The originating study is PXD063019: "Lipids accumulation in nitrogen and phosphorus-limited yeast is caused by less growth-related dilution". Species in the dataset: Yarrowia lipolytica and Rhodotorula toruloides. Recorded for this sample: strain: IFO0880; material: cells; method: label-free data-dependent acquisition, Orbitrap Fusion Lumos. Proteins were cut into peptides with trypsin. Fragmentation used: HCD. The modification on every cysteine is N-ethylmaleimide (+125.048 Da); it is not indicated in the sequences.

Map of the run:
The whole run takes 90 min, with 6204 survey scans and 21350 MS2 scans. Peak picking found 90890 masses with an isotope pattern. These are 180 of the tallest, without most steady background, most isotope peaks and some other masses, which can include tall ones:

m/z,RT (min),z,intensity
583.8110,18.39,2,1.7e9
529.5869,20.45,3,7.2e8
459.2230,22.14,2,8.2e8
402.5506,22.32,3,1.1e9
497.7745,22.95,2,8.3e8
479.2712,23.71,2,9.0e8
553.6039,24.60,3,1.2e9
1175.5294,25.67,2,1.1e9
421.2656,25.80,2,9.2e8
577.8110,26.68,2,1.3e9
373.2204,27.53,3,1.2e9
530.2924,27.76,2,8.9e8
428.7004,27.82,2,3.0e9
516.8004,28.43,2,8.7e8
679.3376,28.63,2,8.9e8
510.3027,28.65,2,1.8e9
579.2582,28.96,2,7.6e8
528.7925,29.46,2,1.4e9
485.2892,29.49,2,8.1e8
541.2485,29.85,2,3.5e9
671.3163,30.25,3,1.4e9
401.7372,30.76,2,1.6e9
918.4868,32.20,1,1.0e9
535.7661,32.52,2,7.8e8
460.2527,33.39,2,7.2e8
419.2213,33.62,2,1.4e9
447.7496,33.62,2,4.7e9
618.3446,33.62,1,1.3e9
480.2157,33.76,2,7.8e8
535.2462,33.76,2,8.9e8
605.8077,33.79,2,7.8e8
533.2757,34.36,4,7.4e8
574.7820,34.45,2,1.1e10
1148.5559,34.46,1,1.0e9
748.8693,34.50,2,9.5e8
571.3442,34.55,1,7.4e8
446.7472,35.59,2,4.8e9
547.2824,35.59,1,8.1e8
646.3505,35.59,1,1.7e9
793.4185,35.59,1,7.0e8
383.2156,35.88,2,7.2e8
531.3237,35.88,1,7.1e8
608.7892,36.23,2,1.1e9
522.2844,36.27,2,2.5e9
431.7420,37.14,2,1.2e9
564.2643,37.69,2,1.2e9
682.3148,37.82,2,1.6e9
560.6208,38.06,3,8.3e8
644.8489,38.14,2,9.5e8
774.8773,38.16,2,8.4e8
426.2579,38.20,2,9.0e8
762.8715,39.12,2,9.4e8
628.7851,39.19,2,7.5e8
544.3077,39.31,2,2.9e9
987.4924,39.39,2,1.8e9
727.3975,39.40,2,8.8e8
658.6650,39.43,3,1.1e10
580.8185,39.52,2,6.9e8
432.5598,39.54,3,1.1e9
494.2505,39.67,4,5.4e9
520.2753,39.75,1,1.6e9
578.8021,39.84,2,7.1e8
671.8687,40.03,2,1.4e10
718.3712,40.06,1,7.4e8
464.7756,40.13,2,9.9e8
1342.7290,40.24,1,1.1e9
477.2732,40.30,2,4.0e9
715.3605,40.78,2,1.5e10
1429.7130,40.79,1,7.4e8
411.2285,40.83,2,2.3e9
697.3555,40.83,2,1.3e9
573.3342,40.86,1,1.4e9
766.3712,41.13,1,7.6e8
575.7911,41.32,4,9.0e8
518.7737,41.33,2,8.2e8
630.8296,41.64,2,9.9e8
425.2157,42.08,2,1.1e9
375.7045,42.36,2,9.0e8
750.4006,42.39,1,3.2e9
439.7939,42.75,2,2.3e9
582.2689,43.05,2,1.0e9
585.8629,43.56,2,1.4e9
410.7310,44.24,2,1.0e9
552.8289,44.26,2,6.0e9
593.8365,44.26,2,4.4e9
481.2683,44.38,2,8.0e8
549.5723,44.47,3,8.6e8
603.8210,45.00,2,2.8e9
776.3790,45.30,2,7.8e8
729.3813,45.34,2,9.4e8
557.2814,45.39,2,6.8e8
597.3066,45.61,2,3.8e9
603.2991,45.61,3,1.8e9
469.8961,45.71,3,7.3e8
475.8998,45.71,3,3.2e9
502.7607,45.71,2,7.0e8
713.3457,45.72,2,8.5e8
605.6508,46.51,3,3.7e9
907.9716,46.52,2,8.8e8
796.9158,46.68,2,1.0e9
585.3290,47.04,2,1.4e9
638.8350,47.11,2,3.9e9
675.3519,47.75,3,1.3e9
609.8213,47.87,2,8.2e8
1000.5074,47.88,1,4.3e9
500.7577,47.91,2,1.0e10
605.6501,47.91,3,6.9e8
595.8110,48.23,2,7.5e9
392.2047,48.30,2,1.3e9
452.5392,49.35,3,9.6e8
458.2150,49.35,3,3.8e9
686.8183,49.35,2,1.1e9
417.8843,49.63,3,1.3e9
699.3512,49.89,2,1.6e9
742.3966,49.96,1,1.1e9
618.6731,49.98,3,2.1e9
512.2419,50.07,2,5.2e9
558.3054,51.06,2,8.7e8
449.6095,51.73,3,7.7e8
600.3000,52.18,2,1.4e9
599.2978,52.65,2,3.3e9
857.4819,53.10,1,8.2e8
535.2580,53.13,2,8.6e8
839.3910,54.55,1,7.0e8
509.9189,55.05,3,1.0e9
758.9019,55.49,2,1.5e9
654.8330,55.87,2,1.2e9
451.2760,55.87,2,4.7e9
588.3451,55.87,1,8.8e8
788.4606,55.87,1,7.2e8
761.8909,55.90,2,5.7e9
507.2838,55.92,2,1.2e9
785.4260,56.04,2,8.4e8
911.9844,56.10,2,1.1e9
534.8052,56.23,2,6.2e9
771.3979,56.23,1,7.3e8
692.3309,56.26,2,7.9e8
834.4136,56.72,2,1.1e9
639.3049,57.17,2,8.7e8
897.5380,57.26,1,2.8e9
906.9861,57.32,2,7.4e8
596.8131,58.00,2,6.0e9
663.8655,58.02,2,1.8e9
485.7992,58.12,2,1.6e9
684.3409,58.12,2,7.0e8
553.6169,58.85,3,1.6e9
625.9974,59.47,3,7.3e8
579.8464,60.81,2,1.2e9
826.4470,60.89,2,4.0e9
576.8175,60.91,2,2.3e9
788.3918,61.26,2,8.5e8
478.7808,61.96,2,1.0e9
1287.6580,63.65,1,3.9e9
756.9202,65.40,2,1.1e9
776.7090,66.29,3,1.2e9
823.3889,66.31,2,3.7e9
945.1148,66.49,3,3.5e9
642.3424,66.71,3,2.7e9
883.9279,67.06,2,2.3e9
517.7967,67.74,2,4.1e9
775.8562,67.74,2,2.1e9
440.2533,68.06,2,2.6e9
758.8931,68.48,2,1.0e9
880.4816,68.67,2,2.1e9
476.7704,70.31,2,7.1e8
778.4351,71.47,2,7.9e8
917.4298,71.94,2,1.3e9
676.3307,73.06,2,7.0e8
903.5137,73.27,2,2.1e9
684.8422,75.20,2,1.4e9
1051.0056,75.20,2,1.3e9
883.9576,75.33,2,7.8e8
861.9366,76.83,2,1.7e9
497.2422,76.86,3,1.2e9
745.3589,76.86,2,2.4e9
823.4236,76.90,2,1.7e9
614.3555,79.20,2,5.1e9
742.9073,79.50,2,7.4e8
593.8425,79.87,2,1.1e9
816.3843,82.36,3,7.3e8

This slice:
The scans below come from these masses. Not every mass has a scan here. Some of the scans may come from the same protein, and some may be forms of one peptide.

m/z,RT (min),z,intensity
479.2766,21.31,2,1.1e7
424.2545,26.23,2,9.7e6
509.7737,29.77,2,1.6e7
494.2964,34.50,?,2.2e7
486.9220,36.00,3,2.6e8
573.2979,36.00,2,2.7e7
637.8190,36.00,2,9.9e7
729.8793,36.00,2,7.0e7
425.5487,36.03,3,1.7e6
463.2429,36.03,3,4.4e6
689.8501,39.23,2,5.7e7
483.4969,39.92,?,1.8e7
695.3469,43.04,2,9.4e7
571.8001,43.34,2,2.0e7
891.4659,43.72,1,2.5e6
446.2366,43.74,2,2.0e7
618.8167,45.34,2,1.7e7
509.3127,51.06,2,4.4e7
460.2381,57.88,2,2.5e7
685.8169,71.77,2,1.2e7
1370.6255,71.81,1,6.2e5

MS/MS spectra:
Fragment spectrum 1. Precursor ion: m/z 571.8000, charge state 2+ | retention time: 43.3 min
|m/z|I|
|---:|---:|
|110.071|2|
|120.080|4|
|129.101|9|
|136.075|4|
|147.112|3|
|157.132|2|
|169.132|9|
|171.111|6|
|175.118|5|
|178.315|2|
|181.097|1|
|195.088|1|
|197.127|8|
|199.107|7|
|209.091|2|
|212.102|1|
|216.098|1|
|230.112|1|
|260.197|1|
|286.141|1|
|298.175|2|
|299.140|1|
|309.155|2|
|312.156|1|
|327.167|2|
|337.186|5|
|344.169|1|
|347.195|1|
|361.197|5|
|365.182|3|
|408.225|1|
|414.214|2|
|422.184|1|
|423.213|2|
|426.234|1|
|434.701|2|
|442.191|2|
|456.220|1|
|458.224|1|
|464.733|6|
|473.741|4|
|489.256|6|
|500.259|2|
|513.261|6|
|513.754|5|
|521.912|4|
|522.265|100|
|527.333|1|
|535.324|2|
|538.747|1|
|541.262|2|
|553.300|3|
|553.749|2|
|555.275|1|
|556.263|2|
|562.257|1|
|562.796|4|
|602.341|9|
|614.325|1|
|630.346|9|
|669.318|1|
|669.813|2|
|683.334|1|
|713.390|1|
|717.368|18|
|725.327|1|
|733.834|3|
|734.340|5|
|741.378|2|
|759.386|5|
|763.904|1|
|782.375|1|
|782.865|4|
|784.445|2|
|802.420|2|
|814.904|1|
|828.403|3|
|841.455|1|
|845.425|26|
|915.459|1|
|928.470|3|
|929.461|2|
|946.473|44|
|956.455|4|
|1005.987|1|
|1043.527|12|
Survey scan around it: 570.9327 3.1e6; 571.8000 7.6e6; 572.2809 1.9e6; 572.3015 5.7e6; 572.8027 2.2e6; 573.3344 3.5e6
Peptide matches:
- VPTQDIQWR (almost certain)
Fragment annotation:
  169.132 a2
  171.111 internal PT-CO
  175.118 y1
  181.097 internal PT-H2O
  197.127 b2
  199.107 internal PT
  212.102 internal TQ-H2O
  230.112 internal TQ
  298.175 b3
  309.155 internal PTQ-H2O
  327.167 internal PTQ
  344.169 y2-NH3
  361.197 y2
  408.225 b4-H2O
  414.214 y6-H2O++
  423.213 y6++
  426.234 b4
  442.191 internal PTQD
  458.224 internal TQDI
  464.733 y7-H2O++
  473.741 y7++
  489.256 y3
  513.261 y8-H2O++
  513.754 y8-NH3++
  522.265 y8++
  541.262 b5
  555.275 internal PTQDI
  562.796 precursor-H2O++
  602.341 y4
  683.334 internal PTQDIQ
  717.368 y5
  828.403 y6-NH3
  845.425 y6
  928.470 y7-H2O
  946.473 y7
  1043.527 y8

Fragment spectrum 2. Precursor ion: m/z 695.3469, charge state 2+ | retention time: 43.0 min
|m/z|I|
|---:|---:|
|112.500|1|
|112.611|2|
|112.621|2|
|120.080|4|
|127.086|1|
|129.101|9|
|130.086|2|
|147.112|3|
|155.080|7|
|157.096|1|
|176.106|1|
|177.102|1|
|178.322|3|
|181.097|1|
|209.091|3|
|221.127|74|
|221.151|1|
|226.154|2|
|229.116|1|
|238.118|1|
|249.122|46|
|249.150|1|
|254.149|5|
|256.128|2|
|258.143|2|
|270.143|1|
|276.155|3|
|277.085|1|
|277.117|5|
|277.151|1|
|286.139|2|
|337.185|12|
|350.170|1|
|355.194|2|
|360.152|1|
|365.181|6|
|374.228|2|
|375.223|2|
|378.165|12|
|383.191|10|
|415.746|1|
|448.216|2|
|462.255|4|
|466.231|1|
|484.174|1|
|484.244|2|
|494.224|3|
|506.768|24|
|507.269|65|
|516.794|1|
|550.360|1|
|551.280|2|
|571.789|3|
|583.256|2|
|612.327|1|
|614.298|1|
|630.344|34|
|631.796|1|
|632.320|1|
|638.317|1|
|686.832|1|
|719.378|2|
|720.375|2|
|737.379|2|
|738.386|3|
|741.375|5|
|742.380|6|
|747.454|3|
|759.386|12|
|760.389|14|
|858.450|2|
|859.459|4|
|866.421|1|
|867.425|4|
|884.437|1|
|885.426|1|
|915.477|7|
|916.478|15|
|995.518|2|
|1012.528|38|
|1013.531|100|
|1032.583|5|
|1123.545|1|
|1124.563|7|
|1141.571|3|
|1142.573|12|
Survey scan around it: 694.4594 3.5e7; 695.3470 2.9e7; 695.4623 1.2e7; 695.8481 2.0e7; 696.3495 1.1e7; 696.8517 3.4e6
Peptide matches:
- TFEPGVEPASVEK (almost certain)
Fragment annotation:
  120.080 Imm-F
  127.086 internal PG-CO
  129.101 y1-H2O
  130.086 y1-NH3
  147.112 y1
  155.080 internal PG
  157.096 internal GV
  221.127 a2
  229.116 internal VE
  238.118 internal PAS-H2O
  249.122 b2
  254.149 internal PGV
  256.128 internal PAS
  258.143 y2-H2O
  276.155 y2
  277.117 internal FE
  286.139 internal GVE
  350.170 a3
  355.194 internal PASV
  360.152 b3-H2O
  375.223 y3
  378.165 b3
  383.191 internal EPGV
  462.255 y4
  506.768 y10++
  551.280 internal PGVEPA
  630.344 y6
  686.832 precursor-NH3++
  741.375 y7-H2O
  759.386 y7
  858.450 y8
  915.477 y9
  1012.528 y10
  1141.571 y11

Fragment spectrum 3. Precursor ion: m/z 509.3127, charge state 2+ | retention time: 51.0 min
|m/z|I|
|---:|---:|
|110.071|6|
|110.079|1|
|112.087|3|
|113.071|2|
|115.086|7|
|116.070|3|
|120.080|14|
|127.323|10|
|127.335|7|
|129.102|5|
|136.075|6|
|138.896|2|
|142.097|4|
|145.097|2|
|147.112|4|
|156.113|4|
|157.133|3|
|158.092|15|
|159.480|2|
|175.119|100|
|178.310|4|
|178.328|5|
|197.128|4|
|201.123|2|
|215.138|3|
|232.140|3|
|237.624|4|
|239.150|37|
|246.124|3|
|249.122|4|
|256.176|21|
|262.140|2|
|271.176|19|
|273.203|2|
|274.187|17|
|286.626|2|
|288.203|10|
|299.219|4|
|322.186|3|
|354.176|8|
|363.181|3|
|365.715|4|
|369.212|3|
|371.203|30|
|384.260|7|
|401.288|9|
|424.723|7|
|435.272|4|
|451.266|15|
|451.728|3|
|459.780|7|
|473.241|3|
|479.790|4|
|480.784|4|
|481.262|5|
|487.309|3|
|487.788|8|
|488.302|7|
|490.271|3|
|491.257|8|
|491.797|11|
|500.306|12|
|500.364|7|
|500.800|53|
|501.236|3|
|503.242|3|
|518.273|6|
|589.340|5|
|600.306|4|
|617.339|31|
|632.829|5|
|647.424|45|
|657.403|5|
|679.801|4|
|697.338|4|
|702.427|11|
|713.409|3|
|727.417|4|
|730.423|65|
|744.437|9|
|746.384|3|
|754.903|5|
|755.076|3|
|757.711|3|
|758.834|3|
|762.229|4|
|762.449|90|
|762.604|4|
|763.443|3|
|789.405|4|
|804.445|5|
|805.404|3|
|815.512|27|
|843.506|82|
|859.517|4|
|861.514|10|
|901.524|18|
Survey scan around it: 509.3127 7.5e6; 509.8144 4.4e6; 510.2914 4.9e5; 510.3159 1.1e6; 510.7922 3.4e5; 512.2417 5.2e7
Peptide matches:
- VRDFVLLR (almost certain)
Fragment annotation:
  112.087 Imm-R-NH3
  120.080 Imm-F
  158.092 y1-NH3
  175.119 y1
  239.150 b2-NH3
  256.176 b2
  271.176 y2-NH3
  288.203 y2
  354.176 b3-NH3
  365.715 b6++
  371.203 b3
  384.260 y3-NH3
  401.288 y3
  451.266 y7-NH3++
  459.780 y7++
  500.306 precursor-H2O++
  500.800 precursor-NH3++
  518.273 b4
  589.340 a5
  617.339 b5
  647.424 y5
  702.427 a6
  730.423 b6
  744.437 y6-H2O
  762.449 y6
  815.512 a7
  843.506 b7
  901.524 y7-NH3

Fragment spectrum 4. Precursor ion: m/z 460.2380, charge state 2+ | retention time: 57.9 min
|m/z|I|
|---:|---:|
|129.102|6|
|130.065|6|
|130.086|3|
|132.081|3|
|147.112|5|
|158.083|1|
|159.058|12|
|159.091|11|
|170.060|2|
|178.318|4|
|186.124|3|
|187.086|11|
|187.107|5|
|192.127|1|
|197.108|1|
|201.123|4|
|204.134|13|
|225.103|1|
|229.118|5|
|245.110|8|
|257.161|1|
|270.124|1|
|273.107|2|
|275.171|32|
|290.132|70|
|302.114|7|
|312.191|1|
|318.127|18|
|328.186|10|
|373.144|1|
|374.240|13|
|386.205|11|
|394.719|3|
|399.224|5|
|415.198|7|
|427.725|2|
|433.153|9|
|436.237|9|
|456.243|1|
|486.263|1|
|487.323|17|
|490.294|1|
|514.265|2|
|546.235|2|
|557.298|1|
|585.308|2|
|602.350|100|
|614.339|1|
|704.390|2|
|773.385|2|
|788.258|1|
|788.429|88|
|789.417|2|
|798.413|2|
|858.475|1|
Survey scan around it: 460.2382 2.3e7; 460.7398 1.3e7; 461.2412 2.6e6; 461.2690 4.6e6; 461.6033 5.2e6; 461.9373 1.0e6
Peptide matches:
- MWDLVAGK (almost certain)
Fragment annotation:
  129.102 y1-H2O
  130.086 y1-NH3
  147.112 y1
  159.091 Imm-W
  186.124 y2-H2O
  187.107 y2-NH3
  201.123 internal DL-CO
  204.134 y2
  229.118 internal DL
  257.161 y3-H2O
  275.171 y3
  290.132 a2
  302.114 internal WD
  318.127 b2
  328.186 internal DLV
  374.240 y4
  386.205 y7-NH3++
  394.719 y7++
  399.224 internal DLVA
  415.198 internal WDL
  433.153 b3
  487.323 y5
  514.265 internal WDLV
  546.235 b4
  602.350 y6
  788.429 y7

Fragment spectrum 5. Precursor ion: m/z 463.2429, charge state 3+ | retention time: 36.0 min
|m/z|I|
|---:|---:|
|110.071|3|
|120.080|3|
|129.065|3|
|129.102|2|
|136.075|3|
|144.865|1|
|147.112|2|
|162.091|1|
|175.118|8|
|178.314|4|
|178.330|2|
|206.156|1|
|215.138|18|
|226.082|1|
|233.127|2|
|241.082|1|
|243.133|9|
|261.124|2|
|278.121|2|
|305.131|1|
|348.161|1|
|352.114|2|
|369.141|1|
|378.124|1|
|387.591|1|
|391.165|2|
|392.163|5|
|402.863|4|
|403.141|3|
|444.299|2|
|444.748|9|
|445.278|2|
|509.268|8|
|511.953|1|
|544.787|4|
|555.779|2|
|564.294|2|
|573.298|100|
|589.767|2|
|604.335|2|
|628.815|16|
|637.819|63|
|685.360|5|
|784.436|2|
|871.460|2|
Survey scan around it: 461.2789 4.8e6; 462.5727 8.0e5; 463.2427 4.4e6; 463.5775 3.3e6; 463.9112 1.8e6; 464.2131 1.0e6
Peptide matches:
- IEGAESVEEIRR (almost certain)
Fragment annotation:
  129.065 internal GA
  175.118 y1
  215.138 a2
  243.133 b2
  444.299 y3
  444.748 y7++
  509.268 y8++
  544.787 y9++
  564.294 y10-H2O++
  573.298 y10++
  628.815 y11-H2O++
  637.819 y11++
  685.360 y5-NH3
  784.436 y6-NH3
  871.460 y7-NH3

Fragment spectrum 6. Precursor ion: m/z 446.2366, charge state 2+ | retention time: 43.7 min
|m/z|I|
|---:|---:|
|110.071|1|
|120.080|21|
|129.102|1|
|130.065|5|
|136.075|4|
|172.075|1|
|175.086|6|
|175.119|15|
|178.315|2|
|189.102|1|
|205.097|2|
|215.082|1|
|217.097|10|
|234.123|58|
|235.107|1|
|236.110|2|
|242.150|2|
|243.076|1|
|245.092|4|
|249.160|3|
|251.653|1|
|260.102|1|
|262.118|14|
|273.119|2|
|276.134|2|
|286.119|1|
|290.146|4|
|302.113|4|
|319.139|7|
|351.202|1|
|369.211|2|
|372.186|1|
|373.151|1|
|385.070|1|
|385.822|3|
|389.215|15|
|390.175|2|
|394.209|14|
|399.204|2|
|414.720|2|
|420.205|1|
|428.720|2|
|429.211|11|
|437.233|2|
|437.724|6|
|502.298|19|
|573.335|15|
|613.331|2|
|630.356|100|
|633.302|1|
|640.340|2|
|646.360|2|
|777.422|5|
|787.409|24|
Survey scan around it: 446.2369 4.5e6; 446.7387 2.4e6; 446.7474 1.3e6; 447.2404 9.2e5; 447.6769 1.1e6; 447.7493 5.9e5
Peptide matches:
- NFGALVDR (almost certain)
Fragment annotation:
  120.080 Imm-F
  175.119 y1
  205.097 internal FG
  234.123 a2
  242.150 internal GAL
  245.092 b2-NH3
  251.653 y4++
  262.118 b2
  273.119 y2-NH3
  276.134 internal FGA
  290.146 y2
  302.113 b3-NH3
  319.139 b3
  372.186 y3-NH3
  373.151 b4-NH3
  389.215 y3
  390.175 b4
  437.233 precursor-H2O++
  437.724 precursor-NH3++
  502.298 y4
  573.335 y5
  613.331 y6-NH3
  630.356 y6
  777.422 y7

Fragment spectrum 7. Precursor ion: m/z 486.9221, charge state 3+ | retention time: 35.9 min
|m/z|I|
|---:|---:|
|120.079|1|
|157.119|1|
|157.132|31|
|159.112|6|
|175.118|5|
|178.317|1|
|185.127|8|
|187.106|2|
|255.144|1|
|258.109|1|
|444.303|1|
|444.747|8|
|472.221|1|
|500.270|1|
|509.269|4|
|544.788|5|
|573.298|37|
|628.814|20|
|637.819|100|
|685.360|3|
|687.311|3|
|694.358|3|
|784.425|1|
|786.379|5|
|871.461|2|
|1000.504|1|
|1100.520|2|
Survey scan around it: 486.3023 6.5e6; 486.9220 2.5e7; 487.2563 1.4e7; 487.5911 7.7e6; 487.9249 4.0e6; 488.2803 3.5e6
Relative to scan 5, the neutral mass is about 71.04 Da heavier. The two peak together, so the shorter may have broken off the longer in the ion source. Shared peaks include that scan's y1, y3, y7++, y8++, y9++, y10++ and y11++.
Peptide matches:
- AIEGAESVEEIRR (almost certain)
Fragment annotation:
  157.132 a2
  159.112 internal SV-CO
  175.118 y1
  185.127 b2
  187.106 internal SV
  258.109 internal EGA
  444.303 y3
  444.747 y7++
  509.269 y8++
  544.788 y9++
  573.298 y10++
  628.814 y11-H2O++
  637.819 y11++
  685.360 y5-NH3
  694.358 y12++
  784.425 y6-NH3
  871.461 y7-NH3
  1000.504 y8-NH3

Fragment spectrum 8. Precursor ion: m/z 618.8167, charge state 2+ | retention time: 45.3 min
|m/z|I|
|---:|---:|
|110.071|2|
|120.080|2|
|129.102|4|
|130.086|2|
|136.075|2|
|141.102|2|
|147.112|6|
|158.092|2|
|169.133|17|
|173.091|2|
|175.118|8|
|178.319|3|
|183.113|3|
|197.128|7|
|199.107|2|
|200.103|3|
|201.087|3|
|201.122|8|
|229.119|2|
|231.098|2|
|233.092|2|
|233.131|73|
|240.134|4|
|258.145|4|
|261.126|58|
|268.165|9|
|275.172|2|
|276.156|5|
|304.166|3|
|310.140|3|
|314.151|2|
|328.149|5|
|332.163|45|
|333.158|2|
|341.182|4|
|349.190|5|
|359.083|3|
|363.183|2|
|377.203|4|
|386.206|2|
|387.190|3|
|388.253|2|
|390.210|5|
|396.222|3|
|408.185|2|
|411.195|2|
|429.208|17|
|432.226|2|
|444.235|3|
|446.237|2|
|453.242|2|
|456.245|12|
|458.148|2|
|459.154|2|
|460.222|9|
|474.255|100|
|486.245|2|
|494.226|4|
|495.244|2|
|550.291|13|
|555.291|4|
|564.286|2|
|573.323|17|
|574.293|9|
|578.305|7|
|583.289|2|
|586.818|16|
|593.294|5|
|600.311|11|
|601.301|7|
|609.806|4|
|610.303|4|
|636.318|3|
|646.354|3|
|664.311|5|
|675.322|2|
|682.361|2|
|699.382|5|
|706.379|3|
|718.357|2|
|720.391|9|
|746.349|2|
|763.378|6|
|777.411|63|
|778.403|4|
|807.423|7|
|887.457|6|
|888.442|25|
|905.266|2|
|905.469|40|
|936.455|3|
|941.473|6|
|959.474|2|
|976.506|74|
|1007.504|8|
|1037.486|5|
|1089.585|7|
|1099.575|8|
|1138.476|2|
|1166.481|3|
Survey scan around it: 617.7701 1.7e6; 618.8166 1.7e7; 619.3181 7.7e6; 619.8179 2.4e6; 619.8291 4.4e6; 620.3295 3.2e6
Peptide matches:
- M[Oxidation]LAQGFVPTEK (almost certain)
Fragment annotation:
  120.080 Imm-F
  129.102 y1-H2O
  130.086 y1-NH3
  147.112 y1
  197.128 b2-CH4SO
  199.107 internal PT
  200.103 internal AQ
  231.098 internal TE
  233.131 a2
  258.145 y2-H2O
  261.126 b2
  268.165 b3-CH4SO
  276.156 y2
  304.166 a3
  310.140 internal PTE-H2O
  314.151 b3-H2O
  328.149 internal PTE
  332.163 b3
  333.158 internal QGF
  377.203 y3
  396.222 b4-CH4SO
  432.226 a4
  444.235 y8-H2O++
  453.242 y8++
  456.245 y4-H2O
  460.222 b4
  474.255 y4
  573.323 y5
  586.818 precursor-CH4SO++
  600.311 b6-CH4SO
  609.806 precursor-H2O++
  610.303 precursor-NH3++
  636.318 a6
  664.311 b6
  699.382 b7-CH4SO
  720.391 y6
  746.349 b7-NH3
  763.378 b7
  777.411 y7
  887.457 y8-H2O
  888.442 y8-NH3
  905.469 y8
  959.474 y9-NH3
  976.506 y9
  1089.585 y10

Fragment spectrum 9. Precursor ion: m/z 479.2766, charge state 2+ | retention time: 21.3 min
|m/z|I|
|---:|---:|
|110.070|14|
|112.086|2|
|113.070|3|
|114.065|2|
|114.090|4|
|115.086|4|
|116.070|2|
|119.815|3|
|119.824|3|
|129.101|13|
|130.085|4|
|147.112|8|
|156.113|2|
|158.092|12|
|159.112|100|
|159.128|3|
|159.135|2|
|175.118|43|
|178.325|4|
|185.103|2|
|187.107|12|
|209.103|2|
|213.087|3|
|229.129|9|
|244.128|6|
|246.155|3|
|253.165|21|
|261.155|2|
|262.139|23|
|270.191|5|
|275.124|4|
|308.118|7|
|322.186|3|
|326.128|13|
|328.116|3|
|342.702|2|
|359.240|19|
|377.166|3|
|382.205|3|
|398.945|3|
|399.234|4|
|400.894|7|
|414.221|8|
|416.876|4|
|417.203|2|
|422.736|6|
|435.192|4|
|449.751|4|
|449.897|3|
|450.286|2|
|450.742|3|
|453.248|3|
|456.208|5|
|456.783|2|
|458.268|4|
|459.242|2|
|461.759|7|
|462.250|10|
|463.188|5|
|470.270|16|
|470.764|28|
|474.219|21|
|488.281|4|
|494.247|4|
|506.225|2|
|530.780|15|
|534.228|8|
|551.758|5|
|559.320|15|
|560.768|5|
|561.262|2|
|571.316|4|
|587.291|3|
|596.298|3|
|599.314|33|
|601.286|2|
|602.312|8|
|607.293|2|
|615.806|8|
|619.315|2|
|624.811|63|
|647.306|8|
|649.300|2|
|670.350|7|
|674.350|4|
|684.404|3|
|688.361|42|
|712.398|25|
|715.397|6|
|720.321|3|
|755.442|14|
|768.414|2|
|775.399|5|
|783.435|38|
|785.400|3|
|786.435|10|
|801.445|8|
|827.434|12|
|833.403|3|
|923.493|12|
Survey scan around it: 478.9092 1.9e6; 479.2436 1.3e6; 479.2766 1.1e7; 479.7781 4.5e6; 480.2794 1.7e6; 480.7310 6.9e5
Peptide matches:
- LREAELAR (almost certain)
Fragment annotation:
  112.086 Imm-R-NH3
  158.092 y1-NH3
  175.118 y1
  229.129 y2-NH3
  246.155 y2
  253.165 b2-NH3
  270.191 b2
  359.240 y3
  382.205 b3-NH3
  399.234 b3
  414.221 y7-NH3++
  422.736 y7++
  453.248 b4-NH3
  470.270 b4
  470.764 precursor-NH3++
  488.281 y4
  559.320 y5
  571.316 a5
  599.314 b5
  670.350 y6-H2O
  684.404 a6
  688.361 y6
  712.398 b6
  755.442 a7
  783.435 b7
  827.434 y7-NH3

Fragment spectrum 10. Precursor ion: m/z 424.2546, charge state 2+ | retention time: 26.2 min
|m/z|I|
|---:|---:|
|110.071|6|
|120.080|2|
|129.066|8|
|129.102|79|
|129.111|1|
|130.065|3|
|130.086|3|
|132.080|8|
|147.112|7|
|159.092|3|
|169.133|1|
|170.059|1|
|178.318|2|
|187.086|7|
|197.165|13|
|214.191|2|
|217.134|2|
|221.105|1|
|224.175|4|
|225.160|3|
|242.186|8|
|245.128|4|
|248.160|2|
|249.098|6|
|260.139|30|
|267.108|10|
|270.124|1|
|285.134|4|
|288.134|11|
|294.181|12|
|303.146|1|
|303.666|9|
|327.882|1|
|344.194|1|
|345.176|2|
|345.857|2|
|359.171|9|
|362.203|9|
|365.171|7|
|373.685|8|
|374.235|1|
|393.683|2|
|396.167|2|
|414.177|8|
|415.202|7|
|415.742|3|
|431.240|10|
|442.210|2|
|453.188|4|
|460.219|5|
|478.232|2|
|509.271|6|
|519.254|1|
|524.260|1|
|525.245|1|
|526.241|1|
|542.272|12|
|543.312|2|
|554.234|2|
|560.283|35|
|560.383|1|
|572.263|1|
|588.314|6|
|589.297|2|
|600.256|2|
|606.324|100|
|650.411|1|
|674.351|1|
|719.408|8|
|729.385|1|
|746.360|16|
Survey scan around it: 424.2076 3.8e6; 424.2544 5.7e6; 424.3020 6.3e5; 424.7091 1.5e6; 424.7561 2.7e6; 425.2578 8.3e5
Peptide matches:
- KIPFNTK (highly likely)
Fragment annotation:
  120.080 Imm-F
  129.102 y1-H2O
  130.086 y1-NH3
  147.112 y1
  214.191 a2
  224.175 b2-H2O
  225.160 b2-NH3
  242.186 b2
  248.160 y2
  303.666 y5++
  344.194 y3-H2O
  345.176 y3-NH3
  359.171 internal PFN
  362.203 y3
  415.742 precursor-NH3++
  460.219 internal PFNT
  509.271 y4
  588.314 y5-H2O
  589.297 y5-NH3
  606.324 y5
  719.408 y6

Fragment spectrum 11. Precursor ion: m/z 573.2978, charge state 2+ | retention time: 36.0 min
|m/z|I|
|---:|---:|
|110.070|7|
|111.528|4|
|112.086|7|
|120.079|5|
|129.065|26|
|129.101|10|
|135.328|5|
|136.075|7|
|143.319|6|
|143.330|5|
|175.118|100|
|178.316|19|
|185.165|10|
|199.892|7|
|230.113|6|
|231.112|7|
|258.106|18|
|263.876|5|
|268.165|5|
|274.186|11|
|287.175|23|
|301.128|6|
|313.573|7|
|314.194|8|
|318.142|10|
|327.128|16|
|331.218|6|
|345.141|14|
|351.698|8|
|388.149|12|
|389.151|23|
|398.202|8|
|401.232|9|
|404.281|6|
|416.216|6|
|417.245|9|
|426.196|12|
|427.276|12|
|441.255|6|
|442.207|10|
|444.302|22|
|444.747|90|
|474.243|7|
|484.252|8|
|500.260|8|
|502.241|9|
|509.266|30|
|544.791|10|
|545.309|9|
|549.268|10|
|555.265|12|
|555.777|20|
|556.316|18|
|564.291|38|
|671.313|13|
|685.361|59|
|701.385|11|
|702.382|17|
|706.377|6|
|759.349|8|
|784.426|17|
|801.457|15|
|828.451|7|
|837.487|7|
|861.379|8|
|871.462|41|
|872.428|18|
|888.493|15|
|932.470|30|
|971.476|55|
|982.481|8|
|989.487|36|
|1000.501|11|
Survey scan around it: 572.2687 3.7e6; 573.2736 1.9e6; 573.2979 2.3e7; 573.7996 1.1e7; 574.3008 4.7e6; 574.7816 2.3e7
Relative to scan 5, the neutral mass is about 242.13 Da lighter. The two peak together, so the shorter may have broken off the longer in the ion source. Shared peaks include that scan's y1, y3, y7++, y8++ and y9++.
Peptide matches:
- GAESVEEIRR (almost certain)
Fragment annotation:
  112.086 Imm-R-NH3
  129.065 b2
  175.118 y1
  230.113 a3
  258.106 b3
  314.194 y2-NH3
  327.128 b4-H2O
  331.218 y2
  345.141 b4
  351.698 y5++
  401.232 y6++
  426.196 b5-H2O
  427.276 y3-NH3
  444.302 y3
  444.747 y7++
  500.260 y8-H2O++
  509.266 y8++
  544.791 y9++
  556.316 y4-NH3
  564.291 precursor-H2O++
  685.361 y5-NH3
  702.382 y5
  784.426 y6-NH3
  801.457 y6
  871.462 y7-NH3
  888.493 y7
  971.476 b9
  1000.501 y8-NH3

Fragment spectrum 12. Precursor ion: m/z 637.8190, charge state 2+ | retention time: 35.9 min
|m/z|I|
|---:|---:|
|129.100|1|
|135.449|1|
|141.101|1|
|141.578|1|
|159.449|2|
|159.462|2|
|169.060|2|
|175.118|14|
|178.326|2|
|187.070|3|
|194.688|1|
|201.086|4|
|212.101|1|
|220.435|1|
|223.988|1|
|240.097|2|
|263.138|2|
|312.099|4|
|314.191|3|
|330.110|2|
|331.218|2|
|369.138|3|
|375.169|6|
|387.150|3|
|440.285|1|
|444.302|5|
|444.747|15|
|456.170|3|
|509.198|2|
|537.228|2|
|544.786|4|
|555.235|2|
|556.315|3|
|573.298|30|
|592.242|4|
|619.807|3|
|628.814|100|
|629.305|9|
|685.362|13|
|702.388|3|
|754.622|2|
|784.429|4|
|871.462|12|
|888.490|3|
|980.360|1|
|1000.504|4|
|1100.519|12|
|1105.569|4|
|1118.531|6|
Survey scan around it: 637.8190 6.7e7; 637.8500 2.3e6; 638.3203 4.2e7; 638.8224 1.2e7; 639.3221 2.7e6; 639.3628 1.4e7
Compared with scan 5, the neutral mass is about 113.08 Da lighter. The two peak together, so the shorter may have broken off the longer in the ion source. Shared peaks include that scan's y1, y3, y7++, y9++ and y10++.
Peptide matches:
- EGAESVEEIRR (almost certain)
Fragment annotation:
  169.060 b2-H2O
  175.118 y1
  187.070 b2
  201.086 internal AE
  240.097 b3-H2O
  314.191 y2-NH3
  331.218 y2
  369.138 b4-H2O
  387.150 b4
  444.302 y3
  444.747 y7++
  456.170 b5-H2O
  544.786 y9++
  555.235 b6-H2O
  556.315 y4-NH3
  573.298 y10++
  628.814 precursor-H2O++
  629.305 precursor-NH3++
  685.362 y5-NH3
  702.388 y5
  784.429 y6-NH3
  871.462 y7-NH3
  888.490 y7
  1000.504 y8-NH3
  1100.519 b10

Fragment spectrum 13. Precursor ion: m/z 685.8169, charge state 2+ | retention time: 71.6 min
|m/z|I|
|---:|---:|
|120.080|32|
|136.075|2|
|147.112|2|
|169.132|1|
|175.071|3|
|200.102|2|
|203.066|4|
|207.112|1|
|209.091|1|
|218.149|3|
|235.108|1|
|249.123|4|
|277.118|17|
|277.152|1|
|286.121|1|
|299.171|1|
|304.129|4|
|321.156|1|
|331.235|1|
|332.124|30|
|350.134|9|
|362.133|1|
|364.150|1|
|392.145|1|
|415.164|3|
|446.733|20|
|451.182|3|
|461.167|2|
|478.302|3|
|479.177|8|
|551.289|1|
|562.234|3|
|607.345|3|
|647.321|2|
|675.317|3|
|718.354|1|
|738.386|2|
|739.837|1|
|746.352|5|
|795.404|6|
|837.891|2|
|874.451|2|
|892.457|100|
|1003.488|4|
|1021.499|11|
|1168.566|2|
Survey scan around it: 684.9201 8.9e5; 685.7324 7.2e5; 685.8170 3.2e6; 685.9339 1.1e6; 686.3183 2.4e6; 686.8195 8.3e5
Peptide matches:
- DSFEPGMEFLAK (almost certain)
Fragment annotation:
  120.080 Imm-F
  147.112 y1
  175.071 a2
  203.066 b2
  207.112 internal SF-CO
  218.149 y2
  235.108 internal SF
  249.123 internal FE-CO
  277.118 internal FE
  286.121 internal PGM
  331.235 y3
  332.124 b3-H2O
  350.134 b3
  364.150 internal SFE
  415.164 internal EPGM
  446.733 y8++
  451.182 a4
  461.167 b4-H2O
  478.302 y4
  479.177 b4
  562.234 internal PGMEF
  607.345 y5
  675.317 internal PGMEFL
  738.386 y6
  795.404 y7
  874.451 y8-H2O
  892.457 y8
  1003.488 y9-H2O
  1021.499 y9
  1168.566 y10

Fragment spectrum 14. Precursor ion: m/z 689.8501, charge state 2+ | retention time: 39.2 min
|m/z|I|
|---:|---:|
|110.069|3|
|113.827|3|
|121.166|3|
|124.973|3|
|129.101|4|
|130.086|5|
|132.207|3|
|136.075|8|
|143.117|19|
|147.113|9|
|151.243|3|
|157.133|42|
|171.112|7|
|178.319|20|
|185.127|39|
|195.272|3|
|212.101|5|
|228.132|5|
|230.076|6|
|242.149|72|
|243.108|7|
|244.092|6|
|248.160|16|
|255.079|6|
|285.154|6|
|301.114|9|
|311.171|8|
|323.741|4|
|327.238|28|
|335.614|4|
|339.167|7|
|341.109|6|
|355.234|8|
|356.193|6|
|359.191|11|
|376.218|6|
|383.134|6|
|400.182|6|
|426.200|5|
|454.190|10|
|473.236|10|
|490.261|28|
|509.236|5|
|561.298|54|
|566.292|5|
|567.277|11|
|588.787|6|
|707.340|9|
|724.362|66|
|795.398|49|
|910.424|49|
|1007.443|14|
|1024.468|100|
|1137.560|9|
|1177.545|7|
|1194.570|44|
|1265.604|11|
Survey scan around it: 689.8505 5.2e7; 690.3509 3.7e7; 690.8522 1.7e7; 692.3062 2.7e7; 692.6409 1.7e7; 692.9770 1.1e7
Peptide matches:
- LAGLNDAYANQTK (almost certain)
Fragment annotation:
  129.101 y1-H2O
  130.086 y1-NH3
  136.075 Imm-Y
  143.117 internal GL-CO
  147.113 y1
  157.133 a2
  171.112 internal GL
  185.127 b2
  228.132 internal LN
  230.076 internal ND
  242.149 b3
  243.108 internal NQ
  248.160 y2
  285.154 internal GLN
  301.114 internal NDA
  327.238 a4
  355.234 b4
  356.193 internal AGLN
  359.191 y3-NH3
  376.218 y3
  400.182 internal GLND
  473.236 y4-NH3
  490.261 y4
  561.298 y5
  566.292 b6-H2O
  567.277 b6-NH3
  588.787 y11-H2O++
  707.340 y6-NH3
  724.362 y6
  795.398 y7
  910.424 y8
  1007.443 y9-NH3
  1024.468 y9
  1137.560 y10
  1177.545 y11-NH3
  1194.570 y11
  1265.604 y12

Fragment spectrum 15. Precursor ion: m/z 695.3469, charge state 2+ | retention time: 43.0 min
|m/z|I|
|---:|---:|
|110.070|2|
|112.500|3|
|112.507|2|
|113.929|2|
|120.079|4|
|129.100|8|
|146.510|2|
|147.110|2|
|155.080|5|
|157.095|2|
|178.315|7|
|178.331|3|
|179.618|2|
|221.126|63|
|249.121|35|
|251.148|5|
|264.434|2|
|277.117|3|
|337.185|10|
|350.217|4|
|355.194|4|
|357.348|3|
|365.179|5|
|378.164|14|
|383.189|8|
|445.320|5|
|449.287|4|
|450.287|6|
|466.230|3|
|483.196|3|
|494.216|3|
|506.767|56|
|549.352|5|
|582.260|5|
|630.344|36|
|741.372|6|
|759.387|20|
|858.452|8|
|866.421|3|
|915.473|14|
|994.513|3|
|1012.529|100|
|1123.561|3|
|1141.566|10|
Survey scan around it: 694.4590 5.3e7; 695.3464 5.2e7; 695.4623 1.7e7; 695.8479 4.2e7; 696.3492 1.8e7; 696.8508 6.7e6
Same precursor as scan 2 and at about the same time. Recurring here: that scan's y1, y6, y7, y8, y9, y10, y10++ and y11.
Peptide matches:
- TFEPGVEPASVEK (almost certain)
Fragment annotation:
  120.079 Imm-F
  129.100 y1-H2O
  147.110 y1
  155.080 internal PG
  157.095 internal GV
  221.126 a2
  249.121 b2
  277.117 internal FE
  355.194 internal PASV
  378.164 b3
  383.189 internal EPGV
  506.767 y10++
  630.344 y6
  741.372 y7-H2O
  759.387 y7
  858.452 y8
  915.473 y9
  994.513 y10-H2O
  1012.529 y10
  1123.561 y11-H2O
  1141.566 y11

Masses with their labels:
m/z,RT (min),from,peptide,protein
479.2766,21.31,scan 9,LREAELAR,P-loop containing nucleoside triphosphate hydrolase protein (A0A2S9ZWE1)
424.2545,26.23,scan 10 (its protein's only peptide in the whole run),KIPFNTK,RHTO0S06e09208g1_1 (A0A061AWP1) (rests on one peptide)
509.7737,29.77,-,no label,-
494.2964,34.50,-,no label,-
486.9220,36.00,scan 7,AIEGAESVEEIRR,U2 small nuclear ribonucleoprotein A' (A0A061AHP5)
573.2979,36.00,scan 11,GAESVEEIRR,U2 small nuclear ribonucleoprotein A' (A0A061AHP5)
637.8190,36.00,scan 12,EGAESVEEIRR,U2 small nuclear ribonucleoprotein A' (A0A061AHP5)
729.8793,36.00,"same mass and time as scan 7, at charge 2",AIEGAESVEEIRR,U2 small nuclear ribonucleoprotein A' (A0A061AHP5)
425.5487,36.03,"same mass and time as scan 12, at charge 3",EGAESVEEIRR,U2 small nuclear ribonucleoprotein A' (A0A061AHP5)
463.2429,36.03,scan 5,IEGAESVEEIRR,U2 small nuclear ribonucleoprotein A' (A0A061AHP5)
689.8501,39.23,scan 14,LAGLNDAYANQTK,P-loop containing nucleoside triphosphate hydrolase protein (A0A2S9ZWE1)
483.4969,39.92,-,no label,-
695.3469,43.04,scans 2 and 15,TFEPGVEPASVEK,U2 small nuclear ribonucleoprotein A' (A0A061AHP5)
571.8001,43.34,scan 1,VPTQDIQWR,Electron transfer flavoprotein-ubiquinone oxidoreductase (A0A061AT17)
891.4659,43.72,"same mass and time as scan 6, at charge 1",NFGALVDR,P-loop containing nucleoside triphosphate hydrolase protein (A0A2S9ZWE1)
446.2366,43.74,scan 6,NFGALVDR,P-loop containing nucleoside triphosphate hydrolase protein (A0A2S9ZWE1)
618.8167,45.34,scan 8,M[Oxidation]LAQGFVPTEK,U2 small nuclear ribonucleoprotein A' (A0A061AHP5)
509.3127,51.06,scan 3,VRDFVLLR,FGENESH: predicted gene_2.592 protein (A0A0K3CA84)
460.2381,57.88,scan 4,MWDLVAGK,FGENESH: predicted gene_2.592 protein (A0A0K3CA84)
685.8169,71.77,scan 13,DSFEPGMEFLAK,Electron transfer flavoprotein-ubiquinone oxidoreductase (A0A061AT17)
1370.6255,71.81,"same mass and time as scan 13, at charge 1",DSFEPGMEFLAK,Electron transfer flavoprotein-ubiquinone oxidoreductase (A0A061AT17)

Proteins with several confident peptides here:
- Scans 1 and 13: 2 peptides of Electron transfer flavoprotein-ubiquinone oxidoreductase (RHTO0S_05e06722g, A0A061AT17). These scans cover residues 251-262 and 626-634 of its 647 residues.
- Scans 2, 5, 7, 8, 11, 12 and 15: 6 peptides of U2 small nuclear ribonucleoprotein A' (RHTO0S_02e10616g, A0A061AHP5). These scans cover residues 196-208, 229-241 and 245-255 of its 275 residues.
- Scans 3 and 4: 2 peptides of FGENESH: predicted gene_2.592 protein (FGENESH: predicted gene_2.592, A0A0K3CA84). These scans cover residues 189-196 and 228-235 of its 502 residues.
- Scans 6, 9 and 14: 3 peptides of P-loop containing nucleoside triphosphate hydrolase protein (AAT19DRAFT_11721, A0A2S9ZWE1). These scans cover residues 455-462, 977-989 and 1109-1116 of its 1638 residues.